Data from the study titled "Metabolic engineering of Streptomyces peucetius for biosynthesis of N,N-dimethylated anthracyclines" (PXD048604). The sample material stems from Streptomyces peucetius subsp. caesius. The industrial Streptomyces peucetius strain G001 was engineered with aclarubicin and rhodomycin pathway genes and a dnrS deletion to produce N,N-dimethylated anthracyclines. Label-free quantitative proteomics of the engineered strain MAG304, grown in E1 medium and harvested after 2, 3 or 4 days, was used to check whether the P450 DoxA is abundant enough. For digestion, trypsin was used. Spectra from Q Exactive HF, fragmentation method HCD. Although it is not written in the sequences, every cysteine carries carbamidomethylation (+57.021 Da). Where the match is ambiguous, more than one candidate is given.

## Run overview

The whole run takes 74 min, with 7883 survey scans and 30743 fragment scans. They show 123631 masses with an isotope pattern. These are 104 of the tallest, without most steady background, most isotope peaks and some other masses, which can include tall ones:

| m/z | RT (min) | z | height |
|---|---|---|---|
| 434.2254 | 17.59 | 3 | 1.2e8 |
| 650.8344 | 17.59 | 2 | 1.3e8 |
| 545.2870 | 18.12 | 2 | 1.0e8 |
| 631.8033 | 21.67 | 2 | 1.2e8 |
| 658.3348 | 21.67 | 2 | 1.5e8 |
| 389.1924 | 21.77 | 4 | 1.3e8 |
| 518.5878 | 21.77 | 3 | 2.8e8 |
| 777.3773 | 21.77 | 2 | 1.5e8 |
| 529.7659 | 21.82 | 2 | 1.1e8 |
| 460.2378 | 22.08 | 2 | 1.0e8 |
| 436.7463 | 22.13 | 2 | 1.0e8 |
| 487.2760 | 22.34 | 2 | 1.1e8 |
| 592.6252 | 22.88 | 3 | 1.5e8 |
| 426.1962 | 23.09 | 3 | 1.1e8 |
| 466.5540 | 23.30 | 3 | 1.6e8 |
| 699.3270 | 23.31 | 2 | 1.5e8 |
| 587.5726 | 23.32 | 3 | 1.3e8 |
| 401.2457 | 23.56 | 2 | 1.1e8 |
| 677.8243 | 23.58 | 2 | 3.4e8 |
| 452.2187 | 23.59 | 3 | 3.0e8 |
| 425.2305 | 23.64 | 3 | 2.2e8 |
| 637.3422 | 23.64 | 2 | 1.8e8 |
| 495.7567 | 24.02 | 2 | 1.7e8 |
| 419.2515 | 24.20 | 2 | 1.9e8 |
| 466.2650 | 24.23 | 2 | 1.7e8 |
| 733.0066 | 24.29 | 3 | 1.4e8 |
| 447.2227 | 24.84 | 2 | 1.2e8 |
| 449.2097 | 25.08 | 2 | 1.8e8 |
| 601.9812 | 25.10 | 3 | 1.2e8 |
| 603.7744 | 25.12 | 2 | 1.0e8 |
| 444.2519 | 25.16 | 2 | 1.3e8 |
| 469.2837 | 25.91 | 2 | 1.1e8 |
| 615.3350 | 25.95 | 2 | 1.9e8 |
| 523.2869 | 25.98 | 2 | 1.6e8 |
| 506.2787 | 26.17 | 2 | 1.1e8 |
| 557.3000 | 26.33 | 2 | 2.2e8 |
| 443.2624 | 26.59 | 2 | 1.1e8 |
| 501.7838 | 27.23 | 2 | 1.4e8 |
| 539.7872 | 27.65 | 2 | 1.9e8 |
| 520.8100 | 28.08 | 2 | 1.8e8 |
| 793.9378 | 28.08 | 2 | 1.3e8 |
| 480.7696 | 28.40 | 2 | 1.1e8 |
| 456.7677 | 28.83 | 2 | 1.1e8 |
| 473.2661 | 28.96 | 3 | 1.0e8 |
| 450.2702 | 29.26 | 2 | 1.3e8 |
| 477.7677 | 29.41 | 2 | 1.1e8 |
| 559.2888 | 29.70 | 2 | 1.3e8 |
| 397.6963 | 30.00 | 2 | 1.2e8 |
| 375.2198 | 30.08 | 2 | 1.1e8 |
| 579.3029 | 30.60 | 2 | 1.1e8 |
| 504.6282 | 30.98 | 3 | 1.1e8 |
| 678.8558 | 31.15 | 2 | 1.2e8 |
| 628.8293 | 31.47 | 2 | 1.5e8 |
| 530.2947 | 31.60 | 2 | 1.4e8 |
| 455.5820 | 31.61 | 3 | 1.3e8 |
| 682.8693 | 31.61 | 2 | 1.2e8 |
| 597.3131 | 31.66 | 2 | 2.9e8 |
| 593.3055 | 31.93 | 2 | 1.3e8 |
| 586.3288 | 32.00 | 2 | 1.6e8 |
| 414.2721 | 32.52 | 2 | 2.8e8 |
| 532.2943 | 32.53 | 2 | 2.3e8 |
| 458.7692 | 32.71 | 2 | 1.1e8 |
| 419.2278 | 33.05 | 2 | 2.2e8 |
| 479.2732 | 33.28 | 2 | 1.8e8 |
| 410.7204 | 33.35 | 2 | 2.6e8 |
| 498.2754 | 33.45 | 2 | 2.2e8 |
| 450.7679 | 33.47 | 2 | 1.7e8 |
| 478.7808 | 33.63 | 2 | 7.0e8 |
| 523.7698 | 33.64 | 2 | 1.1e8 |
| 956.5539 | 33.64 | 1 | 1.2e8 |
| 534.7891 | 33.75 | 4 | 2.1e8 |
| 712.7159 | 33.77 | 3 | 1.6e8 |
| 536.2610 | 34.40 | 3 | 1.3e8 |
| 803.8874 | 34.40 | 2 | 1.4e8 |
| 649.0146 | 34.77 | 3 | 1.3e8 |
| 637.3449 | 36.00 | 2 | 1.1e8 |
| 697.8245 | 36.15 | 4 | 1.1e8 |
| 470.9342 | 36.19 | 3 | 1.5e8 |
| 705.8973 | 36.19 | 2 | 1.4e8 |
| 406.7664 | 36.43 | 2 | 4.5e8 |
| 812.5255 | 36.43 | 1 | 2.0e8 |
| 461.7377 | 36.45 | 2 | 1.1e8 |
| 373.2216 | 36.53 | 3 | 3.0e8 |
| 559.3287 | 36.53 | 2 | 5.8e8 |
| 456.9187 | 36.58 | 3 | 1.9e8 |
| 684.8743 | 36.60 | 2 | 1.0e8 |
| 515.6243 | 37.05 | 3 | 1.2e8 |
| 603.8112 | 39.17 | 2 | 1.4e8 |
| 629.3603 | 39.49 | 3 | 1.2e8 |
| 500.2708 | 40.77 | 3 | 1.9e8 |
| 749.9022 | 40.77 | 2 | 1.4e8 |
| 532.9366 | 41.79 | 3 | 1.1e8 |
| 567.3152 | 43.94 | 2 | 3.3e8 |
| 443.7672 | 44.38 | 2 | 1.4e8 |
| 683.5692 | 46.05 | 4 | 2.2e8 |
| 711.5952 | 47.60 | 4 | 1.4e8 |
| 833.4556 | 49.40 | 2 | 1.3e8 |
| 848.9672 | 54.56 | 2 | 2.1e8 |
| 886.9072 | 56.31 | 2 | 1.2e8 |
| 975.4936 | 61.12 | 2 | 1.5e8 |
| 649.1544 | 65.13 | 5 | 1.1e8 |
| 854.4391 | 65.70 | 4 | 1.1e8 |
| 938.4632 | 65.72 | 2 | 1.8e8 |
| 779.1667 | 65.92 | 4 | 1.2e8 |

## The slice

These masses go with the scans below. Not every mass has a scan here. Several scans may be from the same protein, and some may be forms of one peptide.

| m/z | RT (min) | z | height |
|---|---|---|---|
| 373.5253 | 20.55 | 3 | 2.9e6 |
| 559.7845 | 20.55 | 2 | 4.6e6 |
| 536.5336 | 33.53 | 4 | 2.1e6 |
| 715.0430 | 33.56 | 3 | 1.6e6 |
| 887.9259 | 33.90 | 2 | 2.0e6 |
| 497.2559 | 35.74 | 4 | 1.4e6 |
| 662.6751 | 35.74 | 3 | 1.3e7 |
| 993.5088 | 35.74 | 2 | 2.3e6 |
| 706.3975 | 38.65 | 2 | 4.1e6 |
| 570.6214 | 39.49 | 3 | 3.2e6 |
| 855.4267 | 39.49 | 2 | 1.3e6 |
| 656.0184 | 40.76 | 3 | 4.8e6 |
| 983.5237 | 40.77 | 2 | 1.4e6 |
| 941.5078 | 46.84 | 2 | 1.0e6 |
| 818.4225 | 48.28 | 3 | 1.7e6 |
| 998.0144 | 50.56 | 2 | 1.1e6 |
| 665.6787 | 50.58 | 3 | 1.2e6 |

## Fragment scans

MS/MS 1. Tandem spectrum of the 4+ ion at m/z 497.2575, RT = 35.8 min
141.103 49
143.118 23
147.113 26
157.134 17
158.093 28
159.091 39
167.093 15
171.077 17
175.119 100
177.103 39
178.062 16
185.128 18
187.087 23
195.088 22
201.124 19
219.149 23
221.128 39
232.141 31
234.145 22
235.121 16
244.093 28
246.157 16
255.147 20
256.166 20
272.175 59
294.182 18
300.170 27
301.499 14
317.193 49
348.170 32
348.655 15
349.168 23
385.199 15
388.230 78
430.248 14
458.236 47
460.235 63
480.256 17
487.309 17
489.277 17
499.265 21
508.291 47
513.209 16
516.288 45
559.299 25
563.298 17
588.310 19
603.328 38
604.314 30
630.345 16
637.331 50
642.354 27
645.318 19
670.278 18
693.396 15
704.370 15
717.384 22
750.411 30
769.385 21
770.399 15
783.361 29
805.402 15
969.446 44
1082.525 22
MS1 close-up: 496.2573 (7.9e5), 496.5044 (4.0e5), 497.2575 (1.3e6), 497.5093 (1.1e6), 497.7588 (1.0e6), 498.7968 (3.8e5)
Top hit: LWSSGHTEAIVTTSQAAAR
Est. probability: 99%
Next best: none
Matched peaks: {"175.119": "y(1)", "388.230": "y(4)", "272.175": "a(2)", "317.193": "y(3)", "516.288": "y(5)", "969.446": "b(9)", "159.091": "imm W", "603.328": "y(6)", "158.093": "y(1)-NH3", "300.170": "b(2)", "1082.525": "b(10)", "499.265": "y(5)-NH3", "246.157": "y(2)", "704.370": "y(7)"}

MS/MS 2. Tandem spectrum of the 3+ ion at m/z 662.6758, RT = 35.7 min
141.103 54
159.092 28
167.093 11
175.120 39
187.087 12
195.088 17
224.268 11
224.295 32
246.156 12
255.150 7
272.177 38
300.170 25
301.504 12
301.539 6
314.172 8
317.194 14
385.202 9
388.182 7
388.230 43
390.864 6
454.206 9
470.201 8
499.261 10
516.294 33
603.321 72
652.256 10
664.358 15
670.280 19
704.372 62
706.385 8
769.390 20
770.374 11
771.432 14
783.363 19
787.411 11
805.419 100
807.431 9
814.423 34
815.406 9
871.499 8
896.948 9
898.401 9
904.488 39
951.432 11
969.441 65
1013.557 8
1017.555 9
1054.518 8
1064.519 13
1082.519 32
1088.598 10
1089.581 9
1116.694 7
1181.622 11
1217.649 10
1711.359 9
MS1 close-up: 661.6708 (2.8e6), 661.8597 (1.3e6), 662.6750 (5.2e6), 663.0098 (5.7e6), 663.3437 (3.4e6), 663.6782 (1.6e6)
The same neutral mass as scan 1, in a different charge state and at about the same time. The peaks in common include scan 1's b(10), y(1), y(2), y(3), y(4), y(5), y(6) and y(7).
Top hit: LWSSGHTEAIVTTSQAAAR
Est. probability: 99%
Next best: none
Matched peaks: {"805.419": "y(8)", "603.321": "y(6)", "969.441": "b(9)", "704.372": "y(7)", "388.230": "y(4)", "904.488": "y(9)", "175.120": "y(1)", "272.177": "a(2)", "516.294": "y(5)", "1082.519": "b(10)", "159.092": "imm W", "300.170": "b(2)", "195.088": "int. GH", "317.194": "y(3)", "1064.519": "b(10)-H2O", "246.156": "y(2)", "167.093": "int. GH-CO", "951.432": "b(9)-H2O", "787.411": "y(8)-H2O", "499.261": "y(5)-NH3", "1088.598": "y(11)", "1217.649": "y(12)", "1017.555": "y(10)", "898.401": "b(8)", "314.172": "int. EAI", "388.182": "int. TSQA"}

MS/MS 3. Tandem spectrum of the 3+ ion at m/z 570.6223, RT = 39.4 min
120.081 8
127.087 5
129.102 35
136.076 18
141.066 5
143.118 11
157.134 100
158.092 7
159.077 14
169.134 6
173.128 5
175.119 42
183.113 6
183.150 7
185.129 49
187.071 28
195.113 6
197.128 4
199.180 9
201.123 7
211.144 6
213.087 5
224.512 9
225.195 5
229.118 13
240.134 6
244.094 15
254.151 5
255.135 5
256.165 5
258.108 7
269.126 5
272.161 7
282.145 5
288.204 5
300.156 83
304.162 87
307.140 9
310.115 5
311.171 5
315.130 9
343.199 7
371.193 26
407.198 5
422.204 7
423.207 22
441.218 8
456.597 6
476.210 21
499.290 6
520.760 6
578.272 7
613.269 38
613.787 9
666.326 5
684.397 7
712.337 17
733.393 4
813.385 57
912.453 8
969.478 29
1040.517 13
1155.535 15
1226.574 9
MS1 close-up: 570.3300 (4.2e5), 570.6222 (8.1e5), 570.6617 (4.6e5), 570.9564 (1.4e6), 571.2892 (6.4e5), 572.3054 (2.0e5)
Top hit: ALDALADAGVTVHGDER
Est. probability: 99%
Next best: none
Matched peaks: {"157.134": "a(2)", "304.162": "y(2)", "300.156": "b(3)", "813.385": "y(7)", "185.129": "b(2)", "175.119": "y(1)", "613.269": "y(5)", "969.478": "y(9)", "187.071": "int. DA", "371.193": "b(4)", "476.210": "y(4)", "712.337": "y(6)", "1155.535": "y(11)", "244.094": "int. DAG", "159.077": "int. DA-CO", "229.118": "int. LD", "1040.517": "y(10)", "1226.574": "y(12)", "315.130": "int. ADAG", "307.140": "y(5)++", "613.787": "y(12)++", "912.453": "y(8)", "578.272": "y(11)++", "158.092": "y(1)-NH3", "201.123": "int. VT", "272.161": "a(3)", "343.199": "a(4)", "258.108": "int. ADA", "520.760": "y(10)++", "183.113": "int. VT-H2O", "407.198": "y(7)++", "173.128": "int. VT-CO", "310.115": "int. HGD", "282.145": "b(3)-H2O", "256.165": "int. ALA"}

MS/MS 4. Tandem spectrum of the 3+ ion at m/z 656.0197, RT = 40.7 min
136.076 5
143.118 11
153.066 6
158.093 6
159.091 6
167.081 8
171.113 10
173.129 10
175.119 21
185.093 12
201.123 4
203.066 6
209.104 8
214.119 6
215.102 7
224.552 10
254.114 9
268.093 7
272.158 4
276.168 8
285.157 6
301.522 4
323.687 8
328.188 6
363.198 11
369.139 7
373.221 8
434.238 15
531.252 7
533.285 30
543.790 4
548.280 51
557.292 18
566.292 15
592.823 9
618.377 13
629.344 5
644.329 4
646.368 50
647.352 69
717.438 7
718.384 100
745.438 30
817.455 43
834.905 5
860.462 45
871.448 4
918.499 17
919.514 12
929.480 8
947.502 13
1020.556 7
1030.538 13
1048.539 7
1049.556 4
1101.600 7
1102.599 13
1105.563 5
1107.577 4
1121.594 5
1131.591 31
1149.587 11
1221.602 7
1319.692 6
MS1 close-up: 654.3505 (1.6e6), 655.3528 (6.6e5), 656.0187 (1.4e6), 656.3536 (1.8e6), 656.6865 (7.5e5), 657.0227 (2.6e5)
Top hit: RFTQLVDSTTVAVNASTR
Est. probability: 99%
Next best: none
Matched peaks: {"718.384": "y(7)", "647.352": "y(6)", "548.280": "y(5)", "646.368": "b(5)", "860.462": "b(7)", "817.455": "y(8)", "1131.591": "b(10)-H2O", "533.285": "b(4)", "745.438": "b(6)", "175.119": "y(1)", "918.499": "y(9)", "566.292": "b(10)-H2O++", "434.238": "y(4)", "1030.538": "b(9)-H2O", "618.377": "a(5)", "947.502": "b(8)", "363.198": "y(3)", "143.118": "int. VA-CO", "1149.587": "b(10)", "171.113": "int. VA", "173.129": "int. TV-CO", "373.221": "b(6)++", "929.480": "b(8)-H2O", "323.687": "b(5)++", "276.168": "y(2)", "1048.539": "b(9)", "531.252": "y(5)-NH3", "717.438": "a(6)", "1221.602": "y(12)", "215.102": "int. VD", "1319.692": "b(12)", "285.157": "int. AVN", "203.066": "int. DS", "158.093": "y(1)-NH3", "328.188": "int. LVD", "214.119": "int. VN", "629.344": "b(5)-NH3", "1121.594": "a(10)", "201.123": "int. TV", "272.158": "int. TVA"}

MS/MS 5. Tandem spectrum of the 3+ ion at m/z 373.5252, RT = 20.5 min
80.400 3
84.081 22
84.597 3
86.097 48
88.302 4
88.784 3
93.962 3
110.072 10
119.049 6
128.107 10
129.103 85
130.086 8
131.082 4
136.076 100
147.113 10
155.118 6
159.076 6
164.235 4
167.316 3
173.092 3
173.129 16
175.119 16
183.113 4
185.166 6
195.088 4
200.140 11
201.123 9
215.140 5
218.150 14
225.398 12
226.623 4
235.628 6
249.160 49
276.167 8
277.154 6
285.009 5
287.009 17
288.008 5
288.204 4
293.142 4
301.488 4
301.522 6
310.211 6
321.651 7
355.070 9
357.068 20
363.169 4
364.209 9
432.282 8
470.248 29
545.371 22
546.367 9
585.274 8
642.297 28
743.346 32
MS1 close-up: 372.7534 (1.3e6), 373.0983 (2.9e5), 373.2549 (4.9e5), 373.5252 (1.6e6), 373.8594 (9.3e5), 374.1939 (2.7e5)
Top hit: YIVTGDGHTR
Est. probability: 99%
Next best: none
Matched peaks: {"136.076": "imm Y", "249.160": "a(2)", "86.097": "imm L/I", "743.346": "y(7)", "470.248": "y(4)", "642.297": "y(6)", "175.119": "y(1)", "173.129": "int. VT-CO", "110.072": "imm H", "201.123": "int. VT", "276.167": "y(2)", "585.274": "y(5)", "321.651": "y(6)++", "235.628": "y(4)++", "159.076": "int. TG", "277.154": "b(2)", "195.088": "int. GH", "293.142": "y(5)++", "131.082": "int. TG-CO", "363.169": "y(7)-H2O++", "183.113": "int. VT-H2O", "226.623": "y(4)-H2O++"}

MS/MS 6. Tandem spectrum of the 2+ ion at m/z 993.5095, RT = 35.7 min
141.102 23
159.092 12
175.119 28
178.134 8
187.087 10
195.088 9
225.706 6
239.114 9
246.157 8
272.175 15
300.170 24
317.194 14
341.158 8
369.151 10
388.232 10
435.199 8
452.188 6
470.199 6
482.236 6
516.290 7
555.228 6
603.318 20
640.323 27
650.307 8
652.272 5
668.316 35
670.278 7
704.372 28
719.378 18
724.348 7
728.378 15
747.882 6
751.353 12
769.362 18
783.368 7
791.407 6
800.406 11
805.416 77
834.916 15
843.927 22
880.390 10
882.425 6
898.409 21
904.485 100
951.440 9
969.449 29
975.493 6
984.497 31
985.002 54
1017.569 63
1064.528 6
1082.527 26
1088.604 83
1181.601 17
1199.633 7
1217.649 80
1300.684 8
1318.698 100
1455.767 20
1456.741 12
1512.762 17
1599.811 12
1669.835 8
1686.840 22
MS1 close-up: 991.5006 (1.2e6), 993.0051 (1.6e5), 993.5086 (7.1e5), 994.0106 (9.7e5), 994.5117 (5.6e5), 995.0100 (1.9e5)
The same neutral mass as scan 2, in a different charge state and at about the same time. Recurring here: scan 2's y(5), y(6), y(7), y(8), y(9), y(10), y(11) and y(12).
Top hit: LWSSGHTEAIVTTSQAAAR
Est. probability: 99%
Next best: none
Matched peaks: {"1318.698": "y(13)", "904.485": "y(9)", "1088.604": "y(11)", "1217.649": "y(12)", "805.416": "y(8)", "1017.569": "y(10)", "985.002": "precursor-NH3++", "668.316": "b(6)", "984.497": "precursor-H2O++", "969.449": "b(9)", "704.372": "y(7)", "175.119": "y(1)", "640.323": "a(6)", "1082.527": "b(10)", "300.170": "b(2)", "1686.840": "y(17)", "843.927": "y(17)++", "898.409": "b(8)", "603.318": "y(6)", "1455.767": "y(14)", "769.362": "b(7)", "719.378": "y(14)-H2O++", "1181.601": "b(11)", "1512.762": "y(15)", "272.175": "a(2)", "728.378": "y(14)++", "834.916": "y(17)-H2O++", "317.194": "y(3)", "1599.811": "y(16)", "159.092": "imm W", "751.353": "b(7)-H2O", "800.406": "y(16)++", "388.232": "y(4)", "369.151": "int. SSGH", "880.390": "b(8)-H2O", "239.114": "int. HT", "951.440": "b(9)-H2O", "195.088": "int. GH", "1669.835": "b(16)", "246.157": "y(2)", "1300.684": "y(13)-H2O", "650.307": "b(6)-H2O", "516.290": "y(5)", "1199.633": "y(12)-H2O", "791.407": "y(16)-H2O++", "747.882": "y(15)-H2O++", "1064.528": "b(10)-H2O"}

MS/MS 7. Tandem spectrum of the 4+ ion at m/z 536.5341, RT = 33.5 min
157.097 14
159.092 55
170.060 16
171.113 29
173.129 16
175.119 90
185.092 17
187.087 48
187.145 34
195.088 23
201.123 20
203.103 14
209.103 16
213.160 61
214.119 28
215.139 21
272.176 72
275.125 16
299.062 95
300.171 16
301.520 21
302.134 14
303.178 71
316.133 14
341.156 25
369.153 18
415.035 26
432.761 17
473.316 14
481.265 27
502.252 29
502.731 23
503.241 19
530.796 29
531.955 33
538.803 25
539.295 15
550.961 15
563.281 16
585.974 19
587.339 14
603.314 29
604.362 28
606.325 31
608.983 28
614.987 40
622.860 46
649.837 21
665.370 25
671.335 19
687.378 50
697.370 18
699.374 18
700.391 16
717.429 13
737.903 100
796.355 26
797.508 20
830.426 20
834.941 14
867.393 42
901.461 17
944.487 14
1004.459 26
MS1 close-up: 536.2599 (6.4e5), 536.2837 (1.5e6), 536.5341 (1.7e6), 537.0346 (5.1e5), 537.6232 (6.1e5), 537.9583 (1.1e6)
Top hit: LWSSGHTEAIVTTSQAAARR as its M+1 isotope
Est. probability: 99%
Next best: none
Matched peaks: {"737.903": "y(14)++", "175.119": "y(1)", "272.176": "a(2)", "159.092": "imm W", "687.378": "y(13)++", "622.860": "y(12)++", "614.987": "y(18)+++", "530.796": "y(10)++", "214.119": "int. AAA", "481.265": "y(9)++", "585.974": "y(17)+++", "369.153": "int. SSGH", "300.171": "b(2)", "302.134": "int. TEA", "944.487": "y(9)-NH3", "834.941": "y(16)++", "587.339": "y(11)++"}

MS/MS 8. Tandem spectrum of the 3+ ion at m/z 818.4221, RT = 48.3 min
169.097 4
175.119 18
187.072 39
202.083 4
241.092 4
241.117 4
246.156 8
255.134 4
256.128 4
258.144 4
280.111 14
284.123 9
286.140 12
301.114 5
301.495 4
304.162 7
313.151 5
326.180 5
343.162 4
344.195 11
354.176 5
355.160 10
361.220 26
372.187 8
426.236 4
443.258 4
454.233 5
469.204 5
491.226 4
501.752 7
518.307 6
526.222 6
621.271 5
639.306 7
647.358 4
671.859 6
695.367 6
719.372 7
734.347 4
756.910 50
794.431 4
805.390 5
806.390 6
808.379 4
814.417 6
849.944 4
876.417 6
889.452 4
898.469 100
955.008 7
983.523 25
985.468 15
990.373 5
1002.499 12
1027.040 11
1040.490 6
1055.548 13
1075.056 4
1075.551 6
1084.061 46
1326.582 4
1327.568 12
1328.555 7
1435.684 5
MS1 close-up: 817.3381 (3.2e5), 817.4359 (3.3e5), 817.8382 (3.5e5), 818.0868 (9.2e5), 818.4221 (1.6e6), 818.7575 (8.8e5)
Top hit: DAVGGSGLPADAVQLVPGESRDSVR as its M+1 isotope
Est. probability: 99%
Next best: none
Matched peaks: {"898.469": "y(17)++", "756.910": "y(14)++", "1084.061": "y(22)++", "187.072": "b(2)", "361.220": "y(3)", "983.523": "y(19)++", "175.119": "y(1)", "985.468": "y(9)-NH3", "1055.548": "y(21)++", "286.140": "b(3)", "1002.499": "y(9)", "344.195": "y(3)-NH3", "1027.040": "y(20)++", "355.160": "int. PADA", "284.123": "int. PAD", "501.752": "y(9)++", "955.008": "y(18)++", "639.306": "b(8)-H2O", "526.222": "b(7)-H2O", "1075.551": "y(22)-NH3++", "671.859": "y(12)++", "814.417": "y(15)++", "469.204": "b(6)-H2O", "454.233": "int. PADAV", "343.162": "b(4)", "169.097": "int. PA", "202.083": "int. GGS", "258.144": "a(3)", "849.944": "y(16)++", "1075.056": "y(22)-H2O++"}

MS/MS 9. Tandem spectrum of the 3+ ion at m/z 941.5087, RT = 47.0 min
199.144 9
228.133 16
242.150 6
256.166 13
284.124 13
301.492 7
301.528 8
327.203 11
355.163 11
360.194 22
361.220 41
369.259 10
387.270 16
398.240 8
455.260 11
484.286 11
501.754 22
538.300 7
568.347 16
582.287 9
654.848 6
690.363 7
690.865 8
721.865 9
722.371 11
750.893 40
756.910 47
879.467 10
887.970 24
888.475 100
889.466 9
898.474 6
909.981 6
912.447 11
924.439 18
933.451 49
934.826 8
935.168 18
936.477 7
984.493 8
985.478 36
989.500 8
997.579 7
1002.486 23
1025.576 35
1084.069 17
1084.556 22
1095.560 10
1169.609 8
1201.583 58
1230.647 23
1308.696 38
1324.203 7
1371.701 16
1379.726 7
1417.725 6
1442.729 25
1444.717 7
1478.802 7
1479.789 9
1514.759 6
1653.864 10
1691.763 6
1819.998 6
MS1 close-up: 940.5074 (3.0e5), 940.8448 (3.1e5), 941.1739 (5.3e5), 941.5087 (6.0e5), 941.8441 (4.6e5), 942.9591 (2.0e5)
Top hit: VLRDAVGGSGLPADAVQLVPGESRDSVR as its M+2 isotope
Est. probability: 90%
Next best: none
Matched peaks: {"756.910": "y(14)++", "361.220": "y(3)", "1308.696": "b(14)", "985.478": "y(9)-NH3", "1025.576": "b(11)", "1230.647": "b(25)++", "1002.486": "y(9)", "1084.556": "y(10)-NH3", "501.754": "y(9)++", "360.194": "y(6)++", "935.168": "precursor-NH3+++", "1084.069": "y(22)++", "228.133": "int. VQ", "284.124": "int. PAD", "484.286": "b(4)", "355.163": "int. PADA", "369.259": "b(3)", "582.287": "int. PADAVQ", "889.466": "y(17)-H2O++", "690.865": "b(15)++ iso1", "984.493": "y(9)-H2O", "934.826": "precursor-H2O+++", "538.300": "b(5)-NH3", "1478.802": "b(16)", "690.363": "b(15)++", "1379.726": "b(15)", "997.579": "a(11)", "654.848": "b(14)++", "242.150": "int. QL", "898.474": "y(17)++"}

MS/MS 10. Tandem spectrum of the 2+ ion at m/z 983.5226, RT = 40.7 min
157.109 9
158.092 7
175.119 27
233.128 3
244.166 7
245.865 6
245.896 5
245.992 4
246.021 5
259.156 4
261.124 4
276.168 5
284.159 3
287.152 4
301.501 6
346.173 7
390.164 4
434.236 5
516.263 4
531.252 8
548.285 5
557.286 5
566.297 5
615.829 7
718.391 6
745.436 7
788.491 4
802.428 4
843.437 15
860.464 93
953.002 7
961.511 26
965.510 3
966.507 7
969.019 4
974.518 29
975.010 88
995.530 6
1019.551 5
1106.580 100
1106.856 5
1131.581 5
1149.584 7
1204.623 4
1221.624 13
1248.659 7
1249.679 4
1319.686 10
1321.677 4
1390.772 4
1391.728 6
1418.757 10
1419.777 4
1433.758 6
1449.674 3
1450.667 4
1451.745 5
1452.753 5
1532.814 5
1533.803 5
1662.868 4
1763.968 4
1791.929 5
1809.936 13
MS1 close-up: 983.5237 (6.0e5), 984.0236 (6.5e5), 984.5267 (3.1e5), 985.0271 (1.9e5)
The same neutral mass as scan 4, at another charge and at about the same time. The peaks in common include that scan's b(10), b(12), y(1), y(2), y(4), y(5), y(7) and y(12).
Top hit: RFTQLVDSTTVAVNASTR
Est. probability: 99%
Next best: none
Matched peaks: {"1106.580": "y(11)", "860.464": "b(7)", "975.010": "precursor-NH3++", "974.518": "precursor-H2O++", "175.119": "y(1)", "843.437": "b(7)-NH3", "1809.936": "y(17)", "1221.624": "y(12)", "1319.686": "b(12)", "1418.757": "b(13)", "157.109": "y(1)-H2O", "531.252": "y(5)-NH3", "1149.584": "b(10)", "158.092": "y(1)-NH3", "346.173": "y(3)-NH3", "1248.659": "b(11)", "615.829": "b(11)-H2O++", "745.436": "b(6)", "718.391": "y(7)", "1433.758": "y(14)", "566.297": "b(10)-H2O++", "548.285": "y(5)", "1532.814": "b(14)", "1791.929": "b(17)", "434.236": "y(4)", "1019.551": "y(10)", "276.168": "y(2)", "1131.581": "b(10)-H2O", "1662.868": "y(16)", "287.152": "b(2)-NH3", "1390.772": "a(13)", "516.263": "b(4)-NH3", "802.428": "b(15)++"}

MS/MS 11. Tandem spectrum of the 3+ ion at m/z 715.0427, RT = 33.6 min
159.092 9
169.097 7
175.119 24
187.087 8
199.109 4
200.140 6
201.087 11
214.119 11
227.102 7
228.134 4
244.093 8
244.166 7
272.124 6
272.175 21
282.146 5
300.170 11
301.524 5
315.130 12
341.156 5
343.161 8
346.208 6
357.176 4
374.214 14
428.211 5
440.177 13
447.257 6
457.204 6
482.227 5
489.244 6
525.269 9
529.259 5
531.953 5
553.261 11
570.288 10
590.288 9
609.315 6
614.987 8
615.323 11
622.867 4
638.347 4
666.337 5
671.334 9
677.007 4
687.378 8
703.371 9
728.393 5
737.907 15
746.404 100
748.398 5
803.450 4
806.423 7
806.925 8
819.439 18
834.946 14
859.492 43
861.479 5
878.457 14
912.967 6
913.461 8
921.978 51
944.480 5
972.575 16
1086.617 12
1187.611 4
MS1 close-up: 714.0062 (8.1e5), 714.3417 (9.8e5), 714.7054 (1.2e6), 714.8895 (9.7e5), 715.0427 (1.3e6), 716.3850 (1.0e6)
Top hit: LWSSGHTEAIVTTSQAAARR as its M+1 isotope
Est. probability: 90%
Next best: none
Matched peaks: {"921.978": "y(18)++", "175.119": "y(1)", "272.175": "a(2)", "737.907": "y(14)++", "878.457": "y(17)++", "834.946": "y(16)++", "615.323": "y(18)+++ iso1", "214.119": "int. AAA", "300.170": "b(2)", "159.092": "imm W", "614.987": "y(18)+++", "913.461": "y(18)-NH3++", "806.925": "y(15)++ iso1", "687.378": "y(13)++", "806.423": "y(15)++", "912.967": "y(18)-H2O++", "944.480": "y(9)-NH3", "677.007": "y(19)+++", "622.867": "y(12)++"}

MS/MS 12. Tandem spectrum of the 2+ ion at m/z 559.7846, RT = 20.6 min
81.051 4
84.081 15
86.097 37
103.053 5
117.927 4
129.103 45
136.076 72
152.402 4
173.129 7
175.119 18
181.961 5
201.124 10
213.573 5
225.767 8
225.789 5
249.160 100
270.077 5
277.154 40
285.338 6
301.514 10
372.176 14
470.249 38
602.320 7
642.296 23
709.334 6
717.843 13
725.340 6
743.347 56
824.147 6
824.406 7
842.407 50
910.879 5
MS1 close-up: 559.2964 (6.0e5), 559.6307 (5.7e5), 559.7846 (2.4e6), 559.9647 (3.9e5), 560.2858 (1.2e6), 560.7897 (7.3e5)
Same neutral mass as scan 5, at another charge and at about the same time. Shared peaks include scan 5's b(2), y(1), y(4), y(6) and y(7).
Top hit: YIVTGDGHTR
Est. probability: 99%
Next best: none
Matched peaks: {"249.160": "a(2)", "136.076": "imm Y", "743.347": "y(7)", "842.407": "y(8)", "277.154": "b(2)", "470.249": "y(4)", "86.097": "imm L/I", "642.296": "y(6)", "175.119": "y(1)", "372.176": "y(7)++", "201.124": "int. VT", "173.129": "int. VT-CO", "824.406": "y(8)-H2O", "725.340": "y(7)-H2O"}

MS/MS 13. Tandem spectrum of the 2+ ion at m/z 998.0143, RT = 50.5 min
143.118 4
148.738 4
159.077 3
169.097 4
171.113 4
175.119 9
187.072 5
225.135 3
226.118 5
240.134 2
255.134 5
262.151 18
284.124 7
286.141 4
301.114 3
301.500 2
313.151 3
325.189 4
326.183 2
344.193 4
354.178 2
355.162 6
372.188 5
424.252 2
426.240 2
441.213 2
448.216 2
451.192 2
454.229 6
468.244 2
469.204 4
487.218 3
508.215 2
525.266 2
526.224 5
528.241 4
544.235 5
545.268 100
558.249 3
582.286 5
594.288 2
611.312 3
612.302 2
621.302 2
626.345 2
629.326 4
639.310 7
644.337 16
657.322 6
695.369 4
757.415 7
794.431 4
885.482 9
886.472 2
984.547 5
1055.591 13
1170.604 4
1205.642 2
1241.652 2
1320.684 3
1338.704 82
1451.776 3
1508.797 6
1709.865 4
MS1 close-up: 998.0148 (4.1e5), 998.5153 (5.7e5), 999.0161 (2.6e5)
Top hit: DAVGGSGLPADAVQLVPGESR
Est. probability: 99%
Next best: none
Matched peaks: {"545.268": "y(5)", "1338.704": "y(13)", "262.151": "y(2)", "644.337": "y(6)", "1055.591": "y(10)", "175.119": "y(1)", "885.482": "y(8)", "284.124": "int. PAD", "639.310": "b(8)-H2O", "757.415": "y(7)", "454.229": "int. PADAV", "657.322": "b(8)", "355.162": "int. PADA", "1508.797": "y(15)", "984.547": "y(9)", "544.235": "b(7)", "187.072": "b(2)", "582.286": "int. PADAVQ", "526.224": "b(7)-H2O", "1170.604": "y(11)", "528.241": "y(5)-NH3", "469.204": "b(6)-H2O", "1709.865": "y(18)", "286.141": "b(3)", "143.118": "int. AV-CO", "629.326": "a(8)", "171.113": "int. AV", "169.097": "int. PA", "1320.684": "y(13)-H2O", "487.218": "b(6)", "159.077": "a(2)", "1451.776": "y(14)", "448.216": "y(4)", "1241.652": "y(12)"}

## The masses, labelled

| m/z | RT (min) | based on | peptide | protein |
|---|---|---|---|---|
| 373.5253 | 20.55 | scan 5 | YIVTGDGHTR | proA |
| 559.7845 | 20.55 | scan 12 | YIVTGDGHTR | proA |
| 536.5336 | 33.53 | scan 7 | LWSSGHTEAIVTTSQAAARR as its M+1 isotope | proA |
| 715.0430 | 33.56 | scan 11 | LWSSGHTEAIVTTSQAAARR as its M+1 isotope | proA |
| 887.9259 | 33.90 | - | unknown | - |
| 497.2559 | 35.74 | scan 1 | LWSSGHTEAIVTTSQAAAR | proA |
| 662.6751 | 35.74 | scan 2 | LWSSGHTEAIVTTSQAAAR | proA |
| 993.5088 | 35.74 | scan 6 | LWSSGHTEAIVTTSQAAAR | proA |
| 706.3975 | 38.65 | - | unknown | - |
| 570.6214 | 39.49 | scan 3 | ALDALADAGVTVHGDER | proA |
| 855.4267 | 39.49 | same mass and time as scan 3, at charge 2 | ALDALADAGVTVHGDER | proA |
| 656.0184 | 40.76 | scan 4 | RFTQLVDSTTVAVNASTR | proA |
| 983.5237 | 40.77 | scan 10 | RFTQLVDSTTVAVNASTR | proA |
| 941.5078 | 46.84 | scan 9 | VLRDAVGGSGLPADAVQLVPGESRDSVR as its M+2 isotope | proA |
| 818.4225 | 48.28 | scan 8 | DAVGGSGLPADAVQLVPGESRDSVR as its M+1 isotope | proA |
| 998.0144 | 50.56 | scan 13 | DAVGGSGLPADAVQLVPGESR | proA |
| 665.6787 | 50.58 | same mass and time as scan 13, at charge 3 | DAVGGSGLPADAVQLVPGESR | proA |

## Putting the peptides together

- Scans 1, 2, 3, 4, 5, 6, 7, 8, 9, 10, 11, 12 and 13: 8 peptides of Gamma-glutamyl phosphate reductase (proA, A0ABY6I536). These scans cover residues 172-199, 287-303, 349-385 and 421-430 of its 430 residues.